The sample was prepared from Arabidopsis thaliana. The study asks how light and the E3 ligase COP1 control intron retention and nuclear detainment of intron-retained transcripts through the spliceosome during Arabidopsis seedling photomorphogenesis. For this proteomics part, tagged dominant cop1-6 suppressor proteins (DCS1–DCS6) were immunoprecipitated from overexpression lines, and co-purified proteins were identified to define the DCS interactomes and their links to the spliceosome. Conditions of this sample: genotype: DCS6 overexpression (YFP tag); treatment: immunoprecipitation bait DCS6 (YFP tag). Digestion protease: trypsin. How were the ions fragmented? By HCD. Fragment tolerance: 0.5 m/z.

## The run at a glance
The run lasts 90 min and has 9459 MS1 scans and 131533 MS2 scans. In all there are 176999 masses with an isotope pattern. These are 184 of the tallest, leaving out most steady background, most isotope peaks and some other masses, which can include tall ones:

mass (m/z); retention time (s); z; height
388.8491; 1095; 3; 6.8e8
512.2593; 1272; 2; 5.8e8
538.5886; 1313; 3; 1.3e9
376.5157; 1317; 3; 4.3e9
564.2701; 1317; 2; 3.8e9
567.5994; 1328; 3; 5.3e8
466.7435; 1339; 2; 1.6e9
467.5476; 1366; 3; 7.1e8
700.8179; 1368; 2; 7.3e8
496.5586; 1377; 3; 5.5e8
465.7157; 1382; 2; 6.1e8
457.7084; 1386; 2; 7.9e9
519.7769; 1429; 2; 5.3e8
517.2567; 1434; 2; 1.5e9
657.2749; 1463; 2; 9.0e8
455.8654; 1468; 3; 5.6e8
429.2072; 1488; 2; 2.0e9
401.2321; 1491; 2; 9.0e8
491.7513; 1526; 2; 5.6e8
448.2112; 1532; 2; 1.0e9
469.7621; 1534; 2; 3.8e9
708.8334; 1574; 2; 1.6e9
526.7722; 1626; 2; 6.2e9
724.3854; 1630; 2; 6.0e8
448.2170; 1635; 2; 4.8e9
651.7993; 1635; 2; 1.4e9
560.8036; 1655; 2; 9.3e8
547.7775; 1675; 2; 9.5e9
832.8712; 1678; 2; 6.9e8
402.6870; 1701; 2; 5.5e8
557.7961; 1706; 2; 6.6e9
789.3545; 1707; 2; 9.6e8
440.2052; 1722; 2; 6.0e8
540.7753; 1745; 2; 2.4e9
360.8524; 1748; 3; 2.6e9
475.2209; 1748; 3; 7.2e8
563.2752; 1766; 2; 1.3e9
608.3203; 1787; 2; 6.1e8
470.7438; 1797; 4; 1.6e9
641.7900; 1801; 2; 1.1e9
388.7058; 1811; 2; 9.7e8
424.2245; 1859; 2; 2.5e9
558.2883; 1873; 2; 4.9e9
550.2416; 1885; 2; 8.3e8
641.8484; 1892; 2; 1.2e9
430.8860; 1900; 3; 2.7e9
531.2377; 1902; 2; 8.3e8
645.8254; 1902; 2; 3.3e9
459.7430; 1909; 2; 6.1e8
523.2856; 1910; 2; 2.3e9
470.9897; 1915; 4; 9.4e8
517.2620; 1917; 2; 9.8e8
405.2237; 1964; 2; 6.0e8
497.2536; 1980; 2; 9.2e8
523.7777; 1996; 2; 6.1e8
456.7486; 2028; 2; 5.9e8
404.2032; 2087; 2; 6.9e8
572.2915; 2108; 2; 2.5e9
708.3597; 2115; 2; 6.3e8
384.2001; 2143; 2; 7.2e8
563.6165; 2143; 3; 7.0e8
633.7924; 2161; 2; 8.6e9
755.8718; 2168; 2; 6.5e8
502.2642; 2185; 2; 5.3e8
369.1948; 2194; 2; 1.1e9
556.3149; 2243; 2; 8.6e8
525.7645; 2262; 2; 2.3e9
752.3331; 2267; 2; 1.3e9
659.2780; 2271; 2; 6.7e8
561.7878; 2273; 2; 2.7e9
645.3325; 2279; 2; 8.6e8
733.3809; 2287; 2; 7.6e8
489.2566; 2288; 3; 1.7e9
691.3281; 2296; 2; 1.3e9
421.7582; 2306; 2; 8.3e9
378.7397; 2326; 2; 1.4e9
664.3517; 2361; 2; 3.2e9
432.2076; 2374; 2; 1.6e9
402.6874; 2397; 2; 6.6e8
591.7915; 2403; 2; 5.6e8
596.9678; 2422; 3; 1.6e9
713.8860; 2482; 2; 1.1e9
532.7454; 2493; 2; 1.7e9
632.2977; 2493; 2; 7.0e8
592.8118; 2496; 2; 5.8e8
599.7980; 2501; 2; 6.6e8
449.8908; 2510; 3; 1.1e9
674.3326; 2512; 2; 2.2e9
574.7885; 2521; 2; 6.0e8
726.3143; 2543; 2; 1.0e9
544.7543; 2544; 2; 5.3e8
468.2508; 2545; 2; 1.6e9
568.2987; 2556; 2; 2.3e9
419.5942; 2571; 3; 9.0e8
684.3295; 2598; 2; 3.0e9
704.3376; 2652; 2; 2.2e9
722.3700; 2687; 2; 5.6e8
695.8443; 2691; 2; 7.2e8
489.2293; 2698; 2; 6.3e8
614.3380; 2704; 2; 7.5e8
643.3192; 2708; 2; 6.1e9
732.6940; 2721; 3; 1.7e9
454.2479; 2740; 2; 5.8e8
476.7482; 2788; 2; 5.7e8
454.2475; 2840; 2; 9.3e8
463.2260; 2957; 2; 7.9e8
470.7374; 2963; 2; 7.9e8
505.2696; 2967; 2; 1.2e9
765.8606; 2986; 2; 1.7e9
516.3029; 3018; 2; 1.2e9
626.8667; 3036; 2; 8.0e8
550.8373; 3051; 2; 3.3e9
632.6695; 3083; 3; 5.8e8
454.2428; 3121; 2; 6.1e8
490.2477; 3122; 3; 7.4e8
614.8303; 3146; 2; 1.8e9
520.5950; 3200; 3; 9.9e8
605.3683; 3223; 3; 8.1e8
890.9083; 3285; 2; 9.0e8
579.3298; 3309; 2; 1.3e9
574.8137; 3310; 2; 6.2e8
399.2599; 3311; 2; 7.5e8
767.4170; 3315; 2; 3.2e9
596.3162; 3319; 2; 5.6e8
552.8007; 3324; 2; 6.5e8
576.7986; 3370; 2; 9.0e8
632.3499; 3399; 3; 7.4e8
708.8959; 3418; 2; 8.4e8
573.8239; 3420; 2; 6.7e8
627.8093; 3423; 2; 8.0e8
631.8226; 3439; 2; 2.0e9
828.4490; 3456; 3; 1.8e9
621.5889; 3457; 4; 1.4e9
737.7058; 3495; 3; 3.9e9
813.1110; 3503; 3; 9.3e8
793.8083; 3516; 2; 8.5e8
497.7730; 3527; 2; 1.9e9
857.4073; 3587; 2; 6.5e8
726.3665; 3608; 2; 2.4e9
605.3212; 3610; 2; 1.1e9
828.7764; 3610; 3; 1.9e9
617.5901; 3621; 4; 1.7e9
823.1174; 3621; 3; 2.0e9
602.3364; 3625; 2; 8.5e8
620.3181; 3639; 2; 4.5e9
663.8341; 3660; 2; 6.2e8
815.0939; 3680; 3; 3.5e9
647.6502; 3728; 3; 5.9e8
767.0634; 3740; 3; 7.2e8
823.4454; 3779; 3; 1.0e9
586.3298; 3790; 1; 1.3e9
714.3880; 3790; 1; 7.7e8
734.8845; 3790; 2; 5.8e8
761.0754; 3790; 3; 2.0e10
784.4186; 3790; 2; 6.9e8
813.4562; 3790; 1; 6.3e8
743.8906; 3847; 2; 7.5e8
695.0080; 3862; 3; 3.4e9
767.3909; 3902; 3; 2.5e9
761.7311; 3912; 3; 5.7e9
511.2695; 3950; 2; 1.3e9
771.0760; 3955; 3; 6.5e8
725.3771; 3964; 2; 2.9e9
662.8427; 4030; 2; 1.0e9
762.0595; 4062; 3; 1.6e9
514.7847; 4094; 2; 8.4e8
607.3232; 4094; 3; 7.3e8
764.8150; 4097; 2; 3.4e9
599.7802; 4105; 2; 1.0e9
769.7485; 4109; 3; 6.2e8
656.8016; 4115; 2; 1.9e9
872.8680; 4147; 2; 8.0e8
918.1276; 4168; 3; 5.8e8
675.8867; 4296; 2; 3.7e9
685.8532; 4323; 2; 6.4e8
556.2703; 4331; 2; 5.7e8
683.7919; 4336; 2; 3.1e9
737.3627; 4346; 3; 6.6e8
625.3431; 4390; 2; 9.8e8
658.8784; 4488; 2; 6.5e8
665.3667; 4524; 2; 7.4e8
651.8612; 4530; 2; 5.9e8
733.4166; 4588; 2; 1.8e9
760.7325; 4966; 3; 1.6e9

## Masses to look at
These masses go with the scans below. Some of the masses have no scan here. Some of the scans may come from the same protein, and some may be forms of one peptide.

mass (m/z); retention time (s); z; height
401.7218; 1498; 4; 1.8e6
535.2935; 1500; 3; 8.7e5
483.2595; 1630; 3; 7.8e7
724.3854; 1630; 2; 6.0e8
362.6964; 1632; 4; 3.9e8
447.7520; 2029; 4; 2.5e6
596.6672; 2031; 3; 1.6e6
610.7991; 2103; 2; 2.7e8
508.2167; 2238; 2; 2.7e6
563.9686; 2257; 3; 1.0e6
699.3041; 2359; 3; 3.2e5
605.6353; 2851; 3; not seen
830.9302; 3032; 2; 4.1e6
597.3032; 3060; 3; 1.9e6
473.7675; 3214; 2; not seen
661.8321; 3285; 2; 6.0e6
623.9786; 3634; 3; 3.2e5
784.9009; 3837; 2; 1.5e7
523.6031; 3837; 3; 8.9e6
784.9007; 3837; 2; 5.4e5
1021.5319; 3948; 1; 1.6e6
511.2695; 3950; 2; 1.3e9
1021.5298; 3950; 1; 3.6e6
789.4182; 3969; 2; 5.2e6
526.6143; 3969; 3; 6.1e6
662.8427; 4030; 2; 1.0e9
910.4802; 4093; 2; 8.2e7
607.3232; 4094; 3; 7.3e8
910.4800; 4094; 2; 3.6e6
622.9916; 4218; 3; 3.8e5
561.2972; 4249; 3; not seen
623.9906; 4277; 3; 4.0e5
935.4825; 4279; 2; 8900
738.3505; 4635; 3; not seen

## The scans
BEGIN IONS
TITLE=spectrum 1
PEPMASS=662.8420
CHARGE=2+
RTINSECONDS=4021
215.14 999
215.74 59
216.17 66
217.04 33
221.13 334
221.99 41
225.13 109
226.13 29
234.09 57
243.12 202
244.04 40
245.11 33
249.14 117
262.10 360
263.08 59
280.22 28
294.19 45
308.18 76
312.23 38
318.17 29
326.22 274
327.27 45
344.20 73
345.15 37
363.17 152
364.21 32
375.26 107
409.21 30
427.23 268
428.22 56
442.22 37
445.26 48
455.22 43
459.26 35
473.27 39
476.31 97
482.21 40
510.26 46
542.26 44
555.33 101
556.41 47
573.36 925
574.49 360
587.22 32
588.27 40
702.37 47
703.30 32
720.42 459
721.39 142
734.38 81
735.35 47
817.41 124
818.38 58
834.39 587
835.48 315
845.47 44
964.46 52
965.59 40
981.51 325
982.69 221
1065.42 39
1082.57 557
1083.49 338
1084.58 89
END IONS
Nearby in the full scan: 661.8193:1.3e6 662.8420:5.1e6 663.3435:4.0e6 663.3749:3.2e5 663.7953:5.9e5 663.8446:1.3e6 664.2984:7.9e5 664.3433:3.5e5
Matches:
1. EITFNFPTIDK: 0.99
Protein: Ribulose bisphosphate carboxylase large chain (rbcL, O03042)
Identified fragments:
215.14 a2
225.13 b2-H2O
243.12 b2
262.10 y2
326.22 b3-H2O
344.20 b3
375.26 y3
459.26 y4-NH3
473.27 b4-H2O
476.31 y4
555.33 y5-H2O
573.36 y5
574.49 y5 M+1
587.22 b5-H2O
588.27 b5-NH3
702.37 y6-H2O
720.42 y6
721.39 y6 M+1
734.38 b6-H2O
817.41 y7-NH3
818.38 y7-NH3 M+1
834.39 y7
835.48 y7 M+1
964.46 y8-NH3
965.59 y8-NH3 M+1
981.51 y8
982.69 y8 M+1
1082.57 y9
1083.49 y9 M+1

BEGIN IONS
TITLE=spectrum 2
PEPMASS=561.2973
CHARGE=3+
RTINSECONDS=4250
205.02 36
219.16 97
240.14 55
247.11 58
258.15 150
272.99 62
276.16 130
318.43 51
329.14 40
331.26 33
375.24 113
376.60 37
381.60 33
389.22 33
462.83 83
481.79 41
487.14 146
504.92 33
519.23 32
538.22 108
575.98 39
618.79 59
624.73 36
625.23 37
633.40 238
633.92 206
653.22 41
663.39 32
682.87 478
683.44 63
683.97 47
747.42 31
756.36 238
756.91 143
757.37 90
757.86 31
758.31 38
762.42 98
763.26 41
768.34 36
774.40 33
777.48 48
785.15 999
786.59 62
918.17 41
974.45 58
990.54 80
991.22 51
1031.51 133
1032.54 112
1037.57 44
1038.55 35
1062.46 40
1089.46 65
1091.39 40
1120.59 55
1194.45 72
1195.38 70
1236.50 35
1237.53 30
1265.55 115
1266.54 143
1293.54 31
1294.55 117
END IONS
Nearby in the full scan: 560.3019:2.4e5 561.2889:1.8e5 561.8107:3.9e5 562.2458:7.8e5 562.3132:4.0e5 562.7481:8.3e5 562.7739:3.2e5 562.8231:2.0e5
Matches:
1. LGFVDLLRDDYVEK: 0.99
Protein: Ribulose bisphosphate carboxylase large chain (rbcL, O03042)
Identified fragments:
258.15 y2-H2O
276.16 y2
375.24 y3
462.83 y7++
519.23 y8++
538.22 y4
575.98 y9++
633.40 y10++
653.22 y5
682.87 y11++
756.36 y12++
785.15 y13++
1037.57 y8
1038.55 y8 M+1
1265.55 y10

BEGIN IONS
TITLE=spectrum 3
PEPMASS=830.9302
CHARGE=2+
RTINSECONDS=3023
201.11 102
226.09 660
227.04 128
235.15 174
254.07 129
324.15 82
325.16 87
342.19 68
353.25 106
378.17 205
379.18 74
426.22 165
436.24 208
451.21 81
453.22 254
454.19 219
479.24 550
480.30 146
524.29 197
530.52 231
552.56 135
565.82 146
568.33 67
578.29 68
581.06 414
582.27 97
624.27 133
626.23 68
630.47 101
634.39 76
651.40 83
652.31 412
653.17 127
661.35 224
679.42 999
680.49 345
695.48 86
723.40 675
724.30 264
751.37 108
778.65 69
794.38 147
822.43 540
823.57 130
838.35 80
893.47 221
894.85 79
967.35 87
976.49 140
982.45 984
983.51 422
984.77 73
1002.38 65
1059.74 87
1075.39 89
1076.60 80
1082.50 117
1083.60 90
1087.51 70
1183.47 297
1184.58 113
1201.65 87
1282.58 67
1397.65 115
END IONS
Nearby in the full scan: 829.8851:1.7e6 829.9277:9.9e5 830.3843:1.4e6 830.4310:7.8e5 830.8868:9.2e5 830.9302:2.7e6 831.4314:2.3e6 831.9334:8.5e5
Matches:
1. VTPQPGVPPEEAGAAVAA: 0.85
Protein: Ribulose bisphosphate carboxylase large chain (rbcL, O03042)
Identified fragments:
201.11 b2
426.22 b4
530.52 y7
651.40 a7
661.35 b7-H2O
679.42 b7
680.49 b7 M+1
822.43 p-H2O++
982.45 y11
983.51 y11 M+1
984.77 b10-H2O
1002.38 b10

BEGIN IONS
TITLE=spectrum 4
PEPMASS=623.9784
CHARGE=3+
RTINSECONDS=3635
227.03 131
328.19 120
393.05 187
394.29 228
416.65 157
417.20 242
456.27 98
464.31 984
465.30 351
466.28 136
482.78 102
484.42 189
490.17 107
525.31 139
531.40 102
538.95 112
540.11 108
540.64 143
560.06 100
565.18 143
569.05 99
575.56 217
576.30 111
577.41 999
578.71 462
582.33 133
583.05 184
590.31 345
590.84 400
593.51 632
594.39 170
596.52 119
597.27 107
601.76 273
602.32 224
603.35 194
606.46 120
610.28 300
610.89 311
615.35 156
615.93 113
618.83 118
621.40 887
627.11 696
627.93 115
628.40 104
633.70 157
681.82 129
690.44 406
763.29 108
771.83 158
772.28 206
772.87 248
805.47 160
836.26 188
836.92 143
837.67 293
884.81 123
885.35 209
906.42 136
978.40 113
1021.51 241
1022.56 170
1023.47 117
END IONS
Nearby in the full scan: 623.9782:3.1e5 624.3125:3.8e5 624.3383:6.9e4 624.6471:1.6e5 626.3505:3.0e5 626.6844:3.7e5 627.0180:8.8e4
Matches:
1. TPEYETKDTDILAAFR: 0.99
Protein: Ribulose bisphosphate carboxylase large chain (rbcL, O03042)
Identified fragments:
328.19 b3
393.05 y3
464.31 y4
465.30 y4 M+1
482.78 b8++
575.56 y10++
577.41 y5
590.84 b10++
602.32 b5-H2O
690.44 y6
772.28 y13++
805.47 y7
885.35 y15++
906.42 y8
1021.51 y9
1022.56 y9 M+1

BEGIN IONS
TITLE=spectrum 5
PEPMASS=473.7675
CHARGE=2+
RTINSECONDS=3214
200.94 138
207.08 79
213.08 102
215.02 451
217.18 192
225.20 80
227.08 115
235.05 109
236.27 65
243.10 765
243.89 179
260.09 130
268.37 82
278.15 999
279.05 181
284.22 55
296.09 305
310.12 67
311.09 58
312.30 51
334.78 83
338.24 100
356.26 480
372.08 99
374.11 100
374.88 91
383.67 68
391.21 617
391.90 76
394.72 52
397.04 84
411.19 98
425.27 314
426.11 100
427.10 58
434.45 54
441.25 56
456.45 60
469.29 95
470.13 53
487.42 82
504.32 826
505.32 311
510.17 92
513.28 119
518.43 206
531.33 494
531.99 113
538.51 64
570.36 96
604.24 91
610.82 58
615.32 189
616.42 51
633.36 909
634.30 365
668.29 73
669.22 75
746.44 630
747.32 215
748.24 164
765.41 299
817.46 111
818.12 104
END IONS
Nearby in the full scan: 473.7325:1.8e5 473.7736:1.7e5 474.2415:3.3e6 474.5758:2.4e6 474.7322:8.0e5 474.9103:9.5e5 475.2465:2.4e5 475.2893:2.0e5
Matches:
1. EALEIIMK: 0.99
Protein: Uncharacterized protein T21H19_130 (T21H19_130, Q9LF07)
Identified fragments:
200.94 b2
260.09 y2-H2O
278.15 y2
296.09 b3-H2O
391.21 y3
504.32 y4
505.32 y4 M+1
615.32 y5-H2O
633.36 y5
634.30 y5 M+1
746.44 y6
747.32 y6 M+1
817.46 y7

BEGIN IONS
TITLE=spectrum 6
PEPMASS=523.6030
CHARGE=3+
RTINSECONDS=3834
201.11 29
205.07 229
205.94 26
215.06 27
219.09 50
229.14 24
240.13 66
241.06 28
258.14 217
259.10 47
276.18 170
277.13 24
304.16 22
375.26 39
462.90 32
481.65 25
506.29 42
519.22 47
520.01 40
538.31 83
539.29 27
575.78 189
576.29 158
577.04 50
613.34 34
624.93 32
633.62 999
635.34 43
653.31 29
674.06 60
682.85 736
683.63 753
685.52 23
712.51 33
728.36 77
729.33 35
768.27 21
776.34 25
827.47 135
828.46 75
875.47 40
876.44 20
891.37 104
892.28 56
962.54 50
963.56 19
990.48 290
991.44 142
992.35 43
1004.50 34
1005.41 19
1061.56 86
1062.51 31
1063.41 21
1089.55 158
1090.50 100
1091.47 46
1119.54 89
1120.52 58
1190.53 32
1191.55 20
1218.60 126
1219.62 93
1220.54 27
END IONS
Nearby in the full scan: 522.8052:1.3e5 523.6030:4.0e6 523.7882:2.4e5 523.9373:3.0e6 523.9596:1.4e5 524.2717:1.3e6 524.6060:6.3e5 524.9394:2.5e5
Against scan 2, this peptide measures about 113.08 Da lighter. Recurring here: that scan's y3, y4, y5, y7++, y8++, y9++, y10++ and y11++.
Matches:
1. GFVDLLRDDYVEK: 0.99
Protein: Ribulose bisphosphate carboxylase large chain (rbcL, O03042)
Identified fragments:
205.07 b2
258.14 y2-H2O
276.18 y2
304.16 b3
375.26 y3
462.90 y7++
519.22 y8++
538.31 y4
539.29 y4 M+1
575.78 y9++
633.62 y10++
635.34 y5-H2O
653.31 y5
682.85 y11++
768.27 y6

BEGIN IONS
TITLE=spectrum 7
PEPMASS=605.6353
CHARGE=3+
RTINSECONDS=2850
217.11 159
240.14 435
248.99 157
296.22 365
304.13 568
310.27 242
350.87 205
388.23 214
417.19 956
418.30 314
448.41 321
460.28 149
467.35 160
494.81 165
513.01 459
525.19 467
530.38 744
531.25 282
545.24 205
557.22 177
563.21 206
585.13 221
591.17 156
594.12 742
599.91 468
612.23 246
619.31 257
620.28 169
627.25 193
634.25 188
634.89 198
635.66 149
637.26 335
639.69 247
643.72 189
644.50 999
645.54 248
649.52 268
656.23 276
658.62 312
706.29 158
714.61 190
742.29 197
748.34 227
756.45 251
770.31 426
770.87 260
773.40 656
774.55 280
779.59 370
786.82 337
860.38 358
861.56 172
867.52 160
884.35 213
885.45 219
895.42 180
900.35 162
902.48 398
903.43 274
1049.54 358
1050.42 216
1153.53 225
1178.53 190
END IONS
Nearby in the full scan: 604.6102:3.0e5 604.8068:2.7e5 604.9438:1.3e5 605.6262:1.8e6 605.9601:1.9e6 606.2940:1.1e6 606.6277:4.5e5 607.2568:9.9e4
Matches:
1. EKELHEFEENLIER: 0.99
Protein: Protein CROWDED NUCLEI 3 (CRWN3, Q9CA42)
Identified fragments:
240.14 b2-H2O
304.13 y2
417.19 y3
418.30 y3 M+1
448.41 b7-H2O++
525.19 y8++
530.38 y4
531.25 y4 M+1
599.91 p-H2O+++
619.31 b5-H2O
634.25 b10-H2O++
637.26 b5
644.50 y5
645.54 y5 M+1
658.62 y10++
748.34 b6-H2O
756.45 b12++ or y6-NH3
773.40 y6
774.55 y6 M+1
779.59 y12++
885.45 y7-NH3 or a7
895.42 b7-H2O
902.48 y7
903.43 y7 M+1
1049.54 y8
1050.42 y8 M+1
1153.53 b9-H2O
1178.53 y9

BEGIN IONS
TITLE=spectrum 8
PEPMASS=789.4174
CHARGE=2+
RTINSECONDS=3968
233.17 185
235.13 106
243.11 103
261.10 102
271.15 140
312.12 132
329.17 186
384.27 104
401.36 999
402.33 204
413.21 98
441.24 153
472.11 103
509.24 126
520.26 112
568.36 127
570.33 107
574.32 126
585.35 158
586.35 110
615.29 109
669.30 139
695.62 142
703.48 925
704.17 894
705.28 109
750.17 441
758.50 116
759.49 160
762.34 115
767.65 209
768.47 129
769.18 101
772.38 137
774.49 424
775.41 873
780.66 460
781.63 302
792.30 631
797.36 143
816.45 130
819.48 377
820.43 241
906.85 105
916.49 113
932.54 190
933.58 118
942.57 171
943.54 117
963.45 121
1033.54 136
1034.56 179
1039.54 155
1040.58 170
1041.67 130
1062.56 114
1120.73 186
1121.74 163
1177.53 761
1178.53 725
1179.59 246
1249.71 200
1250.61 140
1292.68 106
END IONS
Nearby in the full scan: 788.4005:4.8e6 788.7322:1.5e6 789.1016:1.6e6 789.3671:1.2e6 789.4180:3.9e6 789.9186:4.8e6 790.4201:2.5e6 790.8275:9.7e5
Matches:
1. GDRESTLGFVDLLR: 0.99
Protein: Ribulose bisphosphate carboxylase large chain (rbcL, O03042)
Identified fragments:
271.15 y2-NH3
312.12 b3-NH3
329.17 b3
384.27 y3-NH3
401.36 y3
402.33 y3 M+1
441.24 b4-NH3
615.29 y5
703.48 y12++
759.49 b7
762.34 y6
780.66 p-H2O++
816.45 b8
819.48 y7
820.43 y7 M+1
932.54 y8
933.58 y8 M+1
963.45 b9
1033.54 y9
1034.56 a10
1062.56 b10
1120.73 y10
1121.74 y10 M+1
1177.53 b11
1249.71 y11
1250.61 y11 M+1

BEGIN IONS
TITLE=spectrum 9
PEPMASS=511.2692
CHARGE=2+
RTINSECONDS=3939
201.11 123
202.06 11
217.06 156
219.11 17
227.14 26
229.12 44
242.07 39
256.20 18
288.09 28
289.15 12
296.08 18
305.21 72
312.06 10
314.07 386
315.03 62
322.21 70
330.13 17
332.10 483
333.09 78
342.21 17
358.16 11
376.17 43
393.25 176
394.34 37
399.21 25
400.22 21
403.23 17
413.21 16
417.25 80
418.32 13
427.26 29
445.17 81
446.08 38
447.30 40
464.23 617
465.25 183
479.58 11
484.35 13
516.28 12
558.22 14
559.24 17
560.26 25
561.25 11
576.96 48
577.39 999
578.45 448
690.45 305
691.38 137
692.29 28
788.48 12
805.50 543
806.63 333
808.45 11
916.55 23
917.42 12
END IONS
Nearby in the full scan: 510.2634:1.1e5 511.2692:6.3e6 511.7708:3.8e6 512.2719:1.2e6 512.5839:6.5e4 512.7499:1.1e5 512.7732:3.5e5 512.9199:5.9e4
Relative to scan 4, the neutral mass is about 848.39 Da lighter. Shared peaks include scan 4's y3, y4, y5, y6 and y7.
Matches:
1. DTDILAAFR: 0.99
Protein: Ribulose bisphosphate carboxylase large chain (rbcL, O03042)
Identified fragments:
217.06 b2
305.21 y2-NH3
314.07 b3-H2O
322.21 y2
332.10 b3
376.17 y3-NH3
393.25 y3
394.34 y3 M+1
417.25 a4
427.26 b4-H2O
445.17 b4
447.30 y4-NH3
464.23 y4
465.25 y4 M+1
560.26 y5-NH3
561.25 y5-NH3 M+1
577.39 y5
578.45 y5 M+1
690.45 y6
691.38 y6 M+1
805.50 y7
806.63 y7 M+1

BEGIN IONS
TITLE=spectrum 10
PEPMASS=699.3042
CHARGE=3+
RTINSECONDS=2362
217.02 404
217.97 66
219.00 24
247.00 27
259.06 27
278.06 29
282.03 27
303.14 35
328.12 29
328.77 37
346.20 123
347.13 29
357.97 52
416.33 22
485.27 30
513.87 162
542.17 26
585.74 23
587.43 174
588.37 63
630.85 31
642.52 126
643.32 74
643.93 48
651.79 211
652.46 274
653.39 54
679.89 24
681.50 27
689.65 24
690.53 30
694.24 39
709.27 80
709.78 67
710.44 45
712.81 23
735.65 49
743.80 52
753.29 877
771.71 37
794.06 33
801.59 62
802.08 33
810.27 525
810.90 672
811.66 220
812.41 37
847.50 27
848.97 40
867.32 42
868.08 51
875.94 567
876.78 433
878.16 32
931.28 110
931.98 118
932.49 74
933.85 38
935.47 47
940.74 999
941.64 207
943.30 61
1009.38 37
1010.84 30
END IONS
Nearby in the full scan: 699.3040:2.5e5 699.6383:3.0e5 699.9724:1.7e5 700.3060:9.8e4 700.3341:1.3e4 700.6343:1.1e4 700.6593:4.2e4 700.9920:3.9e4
Matches:
1. SEEMDSDEFGGNRPEIQR: 0.99
Protein: Uncharacterized protein T21H19_130 (T21H19_130, Q9LF07)
Identified fragments:
217.02 b2
303.14 y2
328.12 b3-H2O
346.20 b3
416.33 y3
513.87 y9++
587.43 y10++
642.52 y5
651.79 y11++
753.29 y13++
810.27 y14++
875.94 y15++
940.74 y16++

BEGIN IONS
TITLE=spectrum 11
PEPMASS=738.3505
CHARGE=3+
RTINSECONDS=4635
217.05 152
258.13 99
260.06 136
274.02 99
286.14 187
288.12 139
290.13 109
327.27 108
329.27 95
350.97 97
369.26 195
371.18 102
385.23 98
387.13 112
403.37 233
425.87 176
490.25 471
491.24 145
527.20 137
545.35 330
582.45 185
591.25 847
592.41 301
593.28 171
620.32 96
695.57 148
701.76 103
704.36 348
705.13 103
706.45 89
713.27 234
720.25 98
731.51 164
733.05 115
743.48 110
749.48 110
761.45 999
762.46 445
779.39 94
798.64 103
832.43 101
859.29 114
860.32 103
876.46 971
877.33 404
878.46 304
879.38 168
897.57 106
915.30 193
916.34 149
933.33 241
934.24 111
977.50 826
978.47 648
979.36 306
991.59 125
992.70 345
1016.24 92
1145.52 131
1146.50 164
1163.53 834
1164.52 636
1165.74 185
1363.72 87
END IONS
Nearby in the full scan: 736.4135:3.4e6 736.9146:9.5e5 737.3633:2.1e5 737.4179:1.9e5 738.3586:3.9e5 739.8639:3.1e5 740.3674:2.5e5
Matches:
1. ESSTGTWTTVWTDGLTSLDR: 0.99
Protein: Ribulose bisphosphate carboxylase large chain (rbcL, O03042)
Identified fragments:
217.05 b2
286.14 b3-H2O
290.13 y2
385.23 y3-H2O
387.13 b4-H2O
403.37 y3
425.87 b8++
490.25 y4
491.24 y4 M+1
582.45 y10++
591.25 y5
592.41 y5 M+1
704.36 y6
733.05 y13++
743.48 y7-H2O
761.45 y7
762.46 y7 M+1
832.43 b8-H2O
876.46 y8
877.33 y8 M+1
933.33 b9-H2O
934.24 b9-H2O M+1
977.50 y9
978.47 y9 M+1
1145.52 y10-H2O
1146.50 y10-NH3
1163.53 y10
1164.52 y10 M+1
1363.72 y12

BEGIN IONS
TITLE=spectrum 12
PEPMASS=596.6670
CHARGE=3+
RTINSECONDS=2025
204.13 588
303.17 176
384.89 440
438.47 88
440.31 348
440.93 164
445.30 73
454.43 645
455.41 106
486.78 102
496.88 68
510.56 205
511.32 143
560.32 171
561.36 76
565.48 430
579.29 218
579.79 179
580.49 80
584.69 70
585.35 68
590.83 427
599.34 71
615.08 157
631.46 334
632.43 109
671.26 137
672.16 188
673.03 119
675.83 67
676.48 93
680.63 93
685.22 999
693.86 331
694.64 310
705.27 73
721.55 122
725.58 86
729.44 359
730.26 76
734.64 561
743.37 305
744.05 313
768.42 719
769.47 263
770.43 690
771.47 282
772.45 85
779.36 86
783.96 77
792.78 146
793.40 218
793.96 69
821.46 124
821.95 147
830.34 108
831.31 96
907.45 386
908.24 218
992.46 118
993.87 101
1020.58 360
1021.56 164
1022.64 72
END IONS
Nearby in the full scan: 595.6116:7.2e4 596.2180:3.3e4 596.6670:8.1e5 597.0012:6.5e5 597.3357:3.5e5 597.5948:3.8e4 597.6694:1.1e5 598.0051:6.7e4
Matches:
1. ALRLSGGDHIHAGTVVGK: 0.99
Protein: Ribulose bisphosphate carboxylase large chain (rbcL, O03042)
Identified fragments:
204.13 y2
303.17 y3
384.89 y8++
445.30 b9-H2O++
454.43 b9++
560.32 y6
561.36 y6 M+1
579.29 b11++
590.83 p-H2O+++
615.08 b12++
631.46 y7
632.43 y7 M+1
693.86 b14++
734.64 b15-H2O++
743.37 b15++
768.42 y8
769.47 y8 M+1
770.43 b8
771.47 b8 M+1
783.96 b16-H2O++
793.40 b16++ or y16-H2O++
821.46 b17++
907.45 b9
1020.58 b10
1021.56 b10 M+1

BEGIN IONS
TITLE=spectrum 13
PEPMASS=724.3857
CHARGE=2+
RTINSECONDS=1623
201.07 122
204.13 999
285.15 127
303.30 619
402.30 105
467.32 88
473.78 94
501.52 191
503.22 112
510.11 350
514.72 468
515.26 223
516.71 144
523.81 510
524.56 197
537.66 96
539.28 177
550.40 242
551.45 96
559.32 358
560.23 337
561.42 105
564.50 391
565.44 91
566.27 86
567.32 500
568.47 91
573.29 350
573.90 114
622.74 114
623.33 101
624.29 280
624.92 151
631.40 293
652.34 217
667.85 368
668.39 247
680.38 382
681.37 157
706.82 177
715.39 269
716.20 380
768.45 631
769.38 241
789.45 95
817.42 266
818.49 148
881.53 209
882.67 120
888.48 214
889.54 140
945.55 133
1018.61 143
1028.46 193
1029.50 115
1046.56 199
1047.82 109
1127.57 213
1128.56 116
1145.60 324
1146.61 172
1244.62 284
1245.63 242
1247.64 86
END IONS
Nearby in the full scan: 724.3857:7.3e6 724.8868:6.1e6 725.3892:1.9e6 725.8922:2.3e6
Relative to scan 12, the neutral mass is about 340.22 Da lighter. Shared peaks include that scan's y2, y3, y7 and y8. Shifted by that mass, divided by the ion's charge: that scan's b9 to 567.32 (b6 here), b10 to 680.38 (b7 here), b14++ to 523.81 (b11++ here), b15++ to 573.29 (b12++ here).
Matches:
1. LSGGDHIHAGTVVGK: 0.99
Protein: Ribulose bisphosphate carboxylase large chain (rbcL, O03042)
Identified fragments:
201.07 b2
204.13 y2
285.15 y3-H2O
303.30 y3
402.30 y4
503.22 y5
510.11 y10++
523.81 b11++
539.28 a6
567.32 b6
568.47 b6 M+1
573.29 b12++
631.40 y7
652.34 a7
667.85 y14++
680.38 b7
681.37 b7 M+1
715.39 p-H2O++
768.45 y8
769.38 y8 M+1
789.45 a8
817.42 b8
818.49 b8 M+1
881.53 y9
882.67 y9 M+1
888.48 b9
889.54 b9 M+1
945.55 b10
1018.61 y10
1028.46 b11-H2O
1029.50 b11-H2O M+1
1046.56 b11
1127.57 b12-H2O
1128.56 b12-H2O M+1
1145.60 b12
1146.61 b12 M+1
1244.62 b13
1245.63 b13 M+1
1247.64 y13

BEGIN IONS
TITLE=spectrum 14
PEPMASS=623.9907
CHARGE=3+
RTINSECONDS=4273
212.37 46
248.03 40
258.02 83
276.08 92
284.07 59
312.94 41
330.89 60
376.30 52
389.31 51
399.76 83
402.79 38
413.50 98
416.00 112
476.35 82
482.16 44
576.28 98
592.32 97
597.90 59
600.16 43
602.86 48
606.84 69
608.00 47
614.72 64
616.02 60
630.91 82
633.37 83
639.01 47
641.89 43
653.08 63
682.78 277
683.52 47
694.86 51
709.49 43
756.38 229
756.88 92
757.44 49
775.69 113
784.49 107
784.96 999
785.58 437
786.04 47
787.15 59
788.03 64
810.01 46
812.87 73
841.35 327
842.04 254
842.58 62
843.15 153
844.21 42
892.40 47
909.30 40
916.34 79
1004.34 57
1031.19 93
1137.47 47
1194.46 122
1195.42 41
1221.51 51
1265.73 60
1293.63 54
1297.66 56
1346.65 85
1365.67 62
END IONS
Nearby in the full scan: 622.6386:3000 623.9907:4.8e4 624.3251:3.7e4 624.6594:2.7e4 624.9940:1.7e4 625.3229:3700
Against scan 2, this peptide measures about 188.08 Da heavier. The peaks in common include scan 2's y2, y9++, y10, y10++, y11++, y12++ and y13++.
Matches:
1. STLGFVDLLRDDYVEK: 0.99
Protein: Ribulose bisphosphate carboxylase large chain (rbcL, O03042)
Identified fragments:
258.02 y2-H2O
276.08 y2
284.07 b3-H2O
576.28 y9++
633.37 y10++
682.78 y11++
756.38 y12++
784.96 y13++
841.35 y14++
1265.73 y10
1346.65 y11-H2O

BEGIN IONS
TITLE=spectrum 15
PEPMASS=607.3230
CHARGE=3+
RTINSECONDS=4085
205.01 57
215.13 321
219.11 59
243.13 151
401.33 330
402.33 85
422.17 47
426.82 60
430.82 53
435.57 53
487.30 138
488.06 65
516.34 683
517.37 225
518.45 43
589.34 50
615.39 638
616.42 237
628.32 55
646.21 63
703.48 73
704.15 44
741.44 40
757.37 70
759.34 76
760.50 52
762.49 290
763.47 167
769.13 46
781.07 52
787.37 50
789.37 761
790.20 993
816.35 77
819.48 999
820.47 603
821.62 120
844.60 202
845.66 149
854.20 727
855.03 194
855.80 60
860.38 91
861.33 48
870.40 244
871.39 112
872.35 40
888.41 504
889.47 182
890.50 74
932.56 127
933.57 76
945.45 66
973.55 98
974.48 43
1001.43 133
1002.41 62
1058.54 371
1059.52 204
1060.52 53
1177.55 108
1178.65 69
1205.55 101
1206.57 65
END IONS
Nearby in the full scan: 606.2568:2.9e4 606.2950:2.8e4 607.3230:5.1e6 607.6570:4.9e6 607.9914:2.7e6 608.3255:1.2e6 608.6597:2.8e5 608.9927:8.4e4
Compared with scan 8, the neutral mass is about 242.13 Da heavier. Shared peaks include that scan's y3, y5, y6, y7, y8 and y12++. Shifted by that mass: scan 8's b7 to 1001.43 (b9 here), b8 to 1058.54 (b10 here), b9 to 1205.55 (b11 here).
Matches:
1. LEGDRESTLGFVDLLR: 0.99
Protein: Ribulose bisphosphate carboxylase large chain (rbcL, O03042)
Identified fragments:
215.13 a2
243.13 b2
401.33 y3
402.33 y3 M+1
516.34 y4
615.39 y5
616.42 y5 M+1
703.48 y12++
759.34 a7
762.49 y6
763.47 y6 M+1
787.37 b7
789.37 y14++
819.48 y7
820.47 y7 M+1
854.20 y15++
860.38 a8
870.40 b8-H2O
871.39 b8-H2O M+1
888.41 b8
889.47 b8 M+1
932.56 y8
933.57 y8 M+1
973.55 a9
1001.43 b9
1002.41 b9 M+1
1058.54 b10
1059.52 b10 M+1
1177.55 a11
1205.55 b11
1206.57 b11 M+1

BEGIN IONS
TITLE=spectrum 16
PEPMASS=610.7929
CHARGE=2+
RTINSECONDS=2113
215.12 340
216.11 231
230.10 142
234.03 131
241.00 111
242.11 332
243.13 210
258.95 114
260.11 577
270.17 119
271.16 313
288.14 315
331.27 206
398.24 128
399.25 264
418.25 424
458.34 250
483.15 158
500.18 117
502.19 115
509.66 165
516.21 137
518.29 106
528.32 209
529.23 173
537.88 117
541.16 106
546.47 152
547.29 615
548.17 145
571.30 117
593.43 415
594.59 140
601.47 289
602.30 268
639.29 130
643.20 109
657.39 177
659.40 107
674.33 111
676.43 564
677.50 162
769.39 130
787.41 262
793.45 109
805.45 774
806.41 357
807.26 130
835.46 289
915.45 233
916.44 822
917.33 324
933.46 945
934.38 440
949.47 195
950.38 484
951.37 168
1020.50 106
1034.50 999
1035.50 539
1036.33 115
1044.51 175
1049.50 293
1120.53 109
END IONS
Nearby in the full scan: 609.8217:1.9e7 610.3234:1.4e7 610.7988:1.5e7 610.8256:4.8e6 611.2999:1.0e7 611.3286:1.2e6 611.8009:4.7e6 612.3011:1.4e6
Matches:
1. WTQEEESALK: 0.99
Protein: Telomere repeat-binding factor 1 (TRB1, Q8VWK4)
Identified fragments:
242.11 y2-H2O
260.11 a2 or y2
270.17 b2-H2O
288.14 b2
331.27 y3
398.24 b3-H2O
399.25 b3-NH3
418.25 y4
547.29 y5
548.17 y5 M+1
674.33 b5
676.43 y6
677.50 y6 M+1
787.41 y7-H2O
805.45 y7
806.41 y7 M+1
915.45 y8-H2O
933.46 y8
934.38 y8 M+1
1034.50 y9
1035.50 y9 M+1

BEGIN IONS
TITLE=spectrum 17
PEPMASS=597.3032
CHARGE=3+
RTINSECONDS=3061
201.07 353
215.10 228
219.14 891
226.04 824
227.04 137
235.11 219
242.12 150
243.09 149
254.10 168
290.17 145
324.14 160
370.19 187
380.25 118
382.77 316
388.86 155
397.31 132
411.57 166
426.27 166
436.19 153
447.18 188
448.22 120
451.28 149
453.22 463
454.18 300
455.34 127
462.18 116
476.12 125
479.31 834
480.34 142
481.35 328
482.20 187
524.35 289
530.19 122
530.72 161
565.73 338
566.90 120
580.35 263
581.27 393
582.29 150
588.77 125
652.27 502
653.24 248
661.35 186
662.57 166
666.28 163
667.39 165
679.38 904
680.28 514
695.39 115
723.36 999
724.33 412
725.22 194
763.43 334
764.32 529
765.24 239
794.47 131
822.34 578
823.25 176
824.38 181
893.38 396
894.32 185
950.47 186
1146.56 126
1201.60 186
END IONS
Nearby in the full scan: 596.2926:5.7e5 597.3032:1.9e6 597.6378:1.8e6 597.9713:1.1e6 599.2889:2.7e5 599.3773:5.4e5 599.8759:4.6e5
Against scan 3, the neutral mass is about 129.04 Da heavier. The peaks in common include that scan's b2, b4 and b7.
Matches:
1. VTPQPGVPPEEAGAAVAAE: 0.75
Protein: Ribulose bisphosphate carboxylase large chain (rbcL, O03042), if the peptide is right
Identified fragments:
201.07 b2
219.14 y2
290.17 y3
426.27 b4
580.35 b6
661.35 b7-H2O
666.28 b14++
679.38 b7
680.28 b7 M+1
822.34 b18++

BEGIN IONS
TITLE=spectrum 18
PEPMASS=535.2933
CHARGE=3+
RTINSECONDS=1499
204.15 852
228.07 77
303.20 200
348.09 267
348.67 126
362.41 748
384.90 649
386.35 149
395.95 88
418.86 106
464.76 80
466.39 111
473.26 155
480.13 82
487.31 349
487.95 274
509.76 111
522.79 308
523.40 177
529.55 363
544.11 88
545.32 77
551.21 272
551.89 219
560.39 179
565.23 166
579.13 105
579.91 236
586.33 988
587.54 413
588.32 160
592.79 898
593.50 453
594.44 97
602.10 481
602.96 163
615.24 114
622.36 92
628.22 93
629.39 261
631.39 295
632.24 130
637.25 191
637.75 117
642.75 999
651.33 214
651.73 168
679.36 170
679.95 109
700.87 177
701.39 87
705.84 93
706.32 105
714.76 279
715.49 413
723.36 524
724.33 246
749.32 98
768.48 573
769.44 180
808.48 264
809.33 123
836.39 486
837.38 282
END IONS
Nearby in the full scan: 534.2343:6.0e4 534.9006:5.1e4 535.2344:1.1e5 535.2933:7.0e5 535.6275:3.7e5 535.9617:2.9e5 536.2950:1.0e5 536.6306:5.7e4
Compared with scan 13, this peptide measures about 156.10 Da heavier. Recurring here: scan 13's y2, y3, y7, y8 and y10++. Moved by the same mass, divided by the ion's charge: scan 13's b6 to 723.36 (b7 here), b7 to 836.39 (b8 here), b11++ to 602.10 (b12++ here), b12++ to 651.33 (b13++ here).
Matches:
1. RLSGGDHIHAGTVVGK: 0.99
Protein: Ribulose bisphosphate carboxylase large chain (rbcL, O03042)
Identified fragments:
204.15 y2
303.20 y3
362.41 b7++
384.90 y8++
418.86 b8++
487.31 b9++
509.76 y10++
522.79 b10++
529.55 p-H2O+++
551.21 b11++
560.39 y6
586.33 b6
592.79 b12-H2O++
602.10 b12++
631.39 y7
632.24 y7 M+1
651.33 b13++
700.87 b14++
706.32 b7-NH3
723.36 b7
768.48 y8
769.44 y8 M+1
836.39 b8
837.38 b8 M+1

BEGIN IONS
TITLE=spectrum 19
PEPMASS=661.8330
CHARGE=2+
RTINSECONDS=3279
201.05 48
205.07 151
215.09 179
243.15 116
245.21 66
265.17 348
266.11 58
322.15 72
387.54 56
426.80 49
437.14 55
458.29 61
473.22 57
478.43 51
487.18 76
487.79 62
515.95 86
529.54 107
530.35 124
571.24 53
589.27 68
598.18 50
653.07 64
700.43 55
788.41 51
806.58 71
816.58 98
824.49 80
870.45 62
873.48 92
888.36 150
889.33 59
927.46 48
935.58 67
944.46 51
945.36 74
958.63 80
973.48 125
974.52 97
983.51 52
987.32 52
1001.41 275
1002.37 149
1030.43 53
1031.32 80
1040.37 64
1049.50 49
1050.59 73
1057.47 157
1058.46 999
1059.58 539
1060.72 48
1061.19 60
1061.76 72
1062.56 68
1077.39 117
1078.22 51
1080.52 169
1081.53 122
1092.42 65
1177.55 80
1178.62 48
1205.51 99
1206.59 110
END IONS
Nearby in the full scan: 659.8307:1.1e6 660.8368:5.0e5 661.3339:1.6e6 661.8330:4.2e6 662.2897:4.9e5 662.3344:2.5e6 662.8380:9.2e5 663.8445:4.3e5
Relative to scan 15, the neutral mass is about 497.30 Da lighter. The peaks in common include scan 15's b2, b8, b9, b10 and b11. Shifted by that mass: scan 15's y6 to 265.17 (y2 here), y7 to 322.15 (y3 here).
Matches:
1. LEGDRESTLGFV: 0.99
Protein: Ribulose bisphosphate carboxylase large chain (rbcL, O03042)
Identified fragments:
215.09 a2
243.15 b2
265.17 y2
322.15 y3
571.24 b5
700.43 b6
870.45 b8-H2O
888.36 b8
889.33 b8 M+1
973.48 a9
983.51 b9-H2O
1001.41 b9
1002.37 b9 M+1
1030.43 a10
1040.37 b10-H2O
1058.46 b10
1059.58 b10 M+1
1080.52 y10
1081.53 y10 M+1
1177.55 a11
1205.51 b11

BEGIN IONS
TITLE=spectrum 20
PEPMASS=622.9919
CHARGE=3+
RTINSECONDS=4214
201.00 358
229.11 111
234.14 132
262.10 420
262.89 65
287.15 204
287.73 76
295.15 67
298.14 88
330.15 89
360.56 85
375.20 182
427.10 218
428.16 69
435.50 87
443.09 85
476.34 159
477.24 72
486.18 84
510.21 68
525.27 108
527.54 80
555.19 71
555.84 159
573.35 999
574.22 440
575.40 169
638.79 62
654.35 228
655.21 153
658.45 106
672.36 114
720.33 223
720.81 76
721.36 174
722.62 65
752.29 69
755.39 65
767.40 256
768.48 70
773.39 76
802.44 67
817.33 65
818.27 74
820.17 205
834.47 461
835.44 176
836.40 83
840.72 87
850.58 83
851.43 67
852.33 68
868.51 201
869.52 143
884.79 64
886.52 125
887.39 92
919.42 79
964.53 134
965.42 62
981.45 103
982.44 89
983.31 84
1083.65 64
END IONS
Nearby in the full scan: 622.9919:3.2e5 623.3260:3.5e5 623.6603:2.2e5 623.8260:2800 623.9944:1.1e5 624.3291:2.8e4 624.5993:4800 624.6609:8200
Relative to scan 1, this peptide measures about 542.28 Da heavier. Recurring here: scan 1's y2, y3, y4, y5, y6, y7 and y8. Shifted by that mass: that scan's b3 to 886.52 (b7 here).
Matches:
1. EVWKEITFNFPTIDK: 0.99
Protein: Ribulose bisphosphate carboxylase large chain (rbcL, O03042)
Identified fragments:
201.00 a2
229.11 b2
262.10 y2
287.15 y5++
375.20 y3
476.34 y4
525.27 b4-H2O
573.35 y5
574.22 y5 M+1
672.36 b5
720.33 y6
767.40 b6-H2O
820.17 y13++
834.47 y7
835.44 y7 M+1
868.51 b7-H2O
886.52 b7
964.53 y8-NH3
965.42 y8-NH3 M+1
981.45 y8

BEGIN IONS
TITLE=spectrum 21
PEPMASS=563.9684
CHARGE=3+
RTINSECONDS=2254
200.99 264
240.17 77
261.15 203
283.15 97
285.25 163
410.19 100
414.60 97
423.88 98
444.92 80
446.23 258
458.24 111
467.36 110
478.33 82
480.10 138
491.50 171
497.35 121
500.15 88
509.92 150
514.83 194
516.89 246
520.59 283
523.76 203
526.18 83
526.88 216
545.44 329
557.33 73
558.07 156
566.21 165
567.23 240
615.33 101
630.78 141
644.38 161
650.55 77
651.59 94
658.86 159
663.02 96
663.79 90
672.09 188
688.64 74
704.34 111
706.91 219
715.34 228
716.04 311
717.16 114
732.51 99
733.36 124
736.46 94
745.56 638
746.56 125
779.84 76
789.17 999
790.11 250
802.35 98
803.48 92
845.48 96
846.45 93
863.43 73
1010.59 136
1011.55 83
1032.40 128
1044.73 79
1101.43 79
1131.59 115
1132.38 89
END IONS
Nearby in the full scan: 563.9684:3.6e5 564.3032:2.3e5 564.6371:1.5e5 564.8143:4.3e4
Relative to scan 13, the neutral mass is about 242.13 Da heavier. Shared peaks include that scan's b6 and b11++. Moved by the same mass, divided by the ion's charge: that scan's y2 to 446.23 (y4 here), y3 to 545.44 (y5 here), y4 to 644.38 (y6 here), y8 to 1010.59 (y10 here), y10++ to 630.78 (y12++ here).
Matches:
1. LSGGDHIHAGTVVGKLE: 0.99
Protein: Ribulose bisphosphate carboxylase large chain (rbcL, O03042)
Identified fragments:
240.17 b3-H2O
261.15 y2
444.92 b9++
446.23 y4
523.76 b11++
545.44 y5
558.07 p-H2O+++
567.23 b6
630.78 y12++
644.38 y6
651.59 b14++
688.64 y13++
715.34 b15++
745.56 y15++ or y7
779.84 y16-H2O++
789.17 y16++
1010.59 y10
1011.55 y10 M+1

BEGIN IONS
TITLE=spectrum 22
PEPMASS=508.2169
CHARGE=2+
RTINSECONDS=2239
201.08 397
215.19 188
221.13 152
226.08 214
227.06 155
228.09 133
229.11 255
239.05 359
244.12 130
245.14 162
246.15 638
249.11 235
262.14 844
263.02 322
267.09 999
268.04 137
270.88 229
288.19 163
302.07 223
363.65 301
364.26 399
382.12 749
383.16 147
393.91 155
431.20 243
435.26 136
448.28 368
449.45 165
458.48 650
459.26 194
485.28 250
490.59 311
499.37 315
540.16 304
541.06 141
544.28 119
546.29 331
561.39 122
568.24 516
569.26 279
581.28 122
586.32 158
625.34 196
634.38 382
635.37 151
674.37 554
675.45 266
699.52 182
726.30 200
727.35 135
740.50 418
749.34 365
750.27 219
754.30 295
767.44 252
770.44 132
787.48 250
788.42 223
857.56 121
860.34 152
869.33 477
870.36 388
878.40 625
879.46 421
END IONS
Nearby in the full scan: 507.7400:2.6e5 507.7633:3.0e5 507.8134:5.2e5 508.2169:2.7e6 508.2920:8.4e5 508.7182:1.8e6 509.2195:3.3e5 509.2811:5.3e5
Matches:
1. HEDWWDK: 0.99
Protein: Nuclear transport factor 2 (NTF2) family protein (MUK11.15, Q9FMC7)
Identified fragments:
239.05 a2
244.12 y2-H2O
245.14 y2-NH3
249.11 b2-H2O
262.14 y2
267.09 b2
382.12 b3
383.16 b3 M+1
448.28 y3
499.37 p-H2O++
568.24 b4
634.38 y4
635.37 y4 M+1
726.30 a5
749.34 y5
750.27 y5 M+1
754.30 b5
860.34 y6-H2O
869.33 b6
878.40 y6
879.46 y6 M+1

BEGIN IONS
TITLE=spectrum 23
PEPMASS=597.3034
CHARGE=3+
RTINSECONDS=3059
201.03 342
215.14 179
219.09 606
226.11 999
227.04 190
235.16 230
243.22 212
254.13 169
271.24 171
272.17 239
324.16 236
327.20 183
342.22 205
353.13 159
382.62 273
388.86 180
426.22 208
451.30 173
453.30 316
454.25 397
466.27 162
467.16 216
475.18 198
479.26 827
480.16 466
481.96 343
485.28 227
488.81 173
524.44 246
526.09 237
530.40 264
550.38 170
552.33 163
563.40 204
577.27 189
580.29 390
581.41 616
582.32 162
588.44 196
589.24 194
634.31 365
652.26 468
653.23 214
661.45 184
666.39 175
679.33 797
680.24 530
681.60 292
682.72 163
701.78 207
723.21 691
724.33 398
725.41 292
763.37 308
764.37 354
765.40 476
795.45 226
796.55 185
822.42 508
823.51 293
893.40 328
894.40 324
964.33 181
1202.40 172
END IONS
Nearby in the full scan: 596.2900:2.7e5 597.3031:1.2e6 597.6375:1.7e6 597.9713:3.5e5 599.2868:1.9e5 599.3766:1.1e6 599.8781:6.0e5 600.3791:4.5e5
Against scan 3, the neutral mass is about 129.04 Da heavier. Shared peaks include scan 3's b2, b4 and b7.
Matches:
1. VTPQPGVPPEEAGAAVAAE: 0.65
Protein: Ribulose bisphosphate carboxylase large chain (rbcL, O03042), if the peptide is right
Identified fragments:
201.03 b2
219.09 y2
272.17 y3-H2O
426.22 b4
552.33 a6
580.29 b6
588.44 y7
679.33 b7
701.78 b15++
822.42 b18++
1202.40 b12

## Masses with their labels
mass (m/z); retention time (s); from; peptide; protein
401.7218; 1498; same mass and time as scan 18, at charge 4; RLSGGDHIHAGTVVGK; rbcL
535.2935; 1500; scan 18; RLSGGDHIHAGTVVGK; rbcL
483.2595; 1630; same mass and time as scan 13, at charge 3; LSGGDHIHAGTVVGK; rbcL
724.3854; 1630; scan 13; LSGGDHIHAGTVVGK; rbcL
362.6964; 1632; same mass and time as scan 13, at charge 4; LSGGDHIHAGTVVGK; rbcL
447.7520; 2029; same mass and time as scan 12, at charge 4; ALRLSGGDHIHAGTVVGK; rbcL
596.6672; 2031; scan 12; ALRLSGGDHIHAGTVVGK; rbcL
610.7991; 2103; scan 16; WTQEEESALK; TRB1
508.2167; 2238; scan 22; HEDWWDK; MUK11.15
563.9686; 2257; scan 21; LSGGDHIHAGTVVGKLE; rbcL
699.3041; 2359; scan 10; SEEMDSDEFGGNRPEIQR; Uncharacterized protein T21H19_130 (Q9LF07)
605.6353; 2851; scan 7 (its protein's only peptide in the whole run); EKELHEFEENLIER; CRWN3 (rests on one peptide)
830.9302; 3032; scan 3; VTPQPGVPPEEAGAAVAA; rbcL
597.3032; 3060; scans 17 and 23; VTPQPGVPPEEAGAAVAAE (uncertain); rbcL, if the peptide is right
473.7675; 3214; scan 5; EALEIIMK; Uncharacterized protein T21H19_130 (Q9LF07)
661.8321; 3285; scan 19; LEGDRESTLGFV; rbcL
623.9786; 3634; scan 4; TPEYETKDTDILAAFR; rbcL
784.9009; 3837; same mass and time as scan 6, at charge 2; GFVDLLRDDYVEK; rbcL
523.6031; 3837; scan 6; GFVDLLRDDYVEK; rbcL
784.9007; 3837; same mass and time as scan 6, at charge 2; GFVDLLRDDYVEK; rbcL
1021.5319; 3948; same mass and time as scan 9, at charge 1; DTDILAAFR; rbcL
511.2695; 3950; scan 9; DTDILAAFR; rbcL
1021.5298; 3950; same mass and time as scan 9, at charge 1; DTDILAAFR; rbcL
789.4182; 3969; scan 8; GDRESTLGFVDLLR; rbcL
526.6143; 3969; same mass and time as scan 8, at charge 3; GDRESTLGFVDLLR; rbcL
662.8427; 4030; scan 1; EITFNFPTIDK; rbcL
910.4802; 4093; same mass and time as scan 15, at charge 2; LEGDRESTLGFVDLLR; rbcL
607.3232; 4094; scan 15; LEGDRESTLGFVDLLR; rbcL
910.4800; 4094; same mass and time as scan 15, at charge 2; LEGDRESTLGFVDLLR; rbcL
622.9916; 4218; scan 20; EVWKEITFNFPTIDK; rbcL
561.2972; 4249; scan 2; LGFVDLLRDDYVEK; rbcL
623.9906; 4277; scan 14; STLGFVDLLRDDYVEK; rbcL
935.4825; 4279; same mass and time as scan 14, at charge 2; STLGFVDLLRDDYVEK; rbcL
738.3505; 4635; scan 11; ESSTGTWTTVWTDGLTSLDR; rbcL

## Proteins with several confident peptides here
- Scans 1, 2, 3, 4, 6, 8, 9, 11, 12, 13, 14, 15, 18, 19, 20 and 21: 16 peptides of Ribulose bisphosphate carboxylase large chain (rbcL, O03042). These scans cover residues 26-79, 317-356 and 460-474 of its 479 residues. Scans 17 and 23 may belong here too.
- Scans 5 and 10: 2 peptides of Uncharacterized protein T21H19_130 (T21H19_130, Q9LF07). These scans cover residues 116-133 and 1087-1094 of its 1189 residues.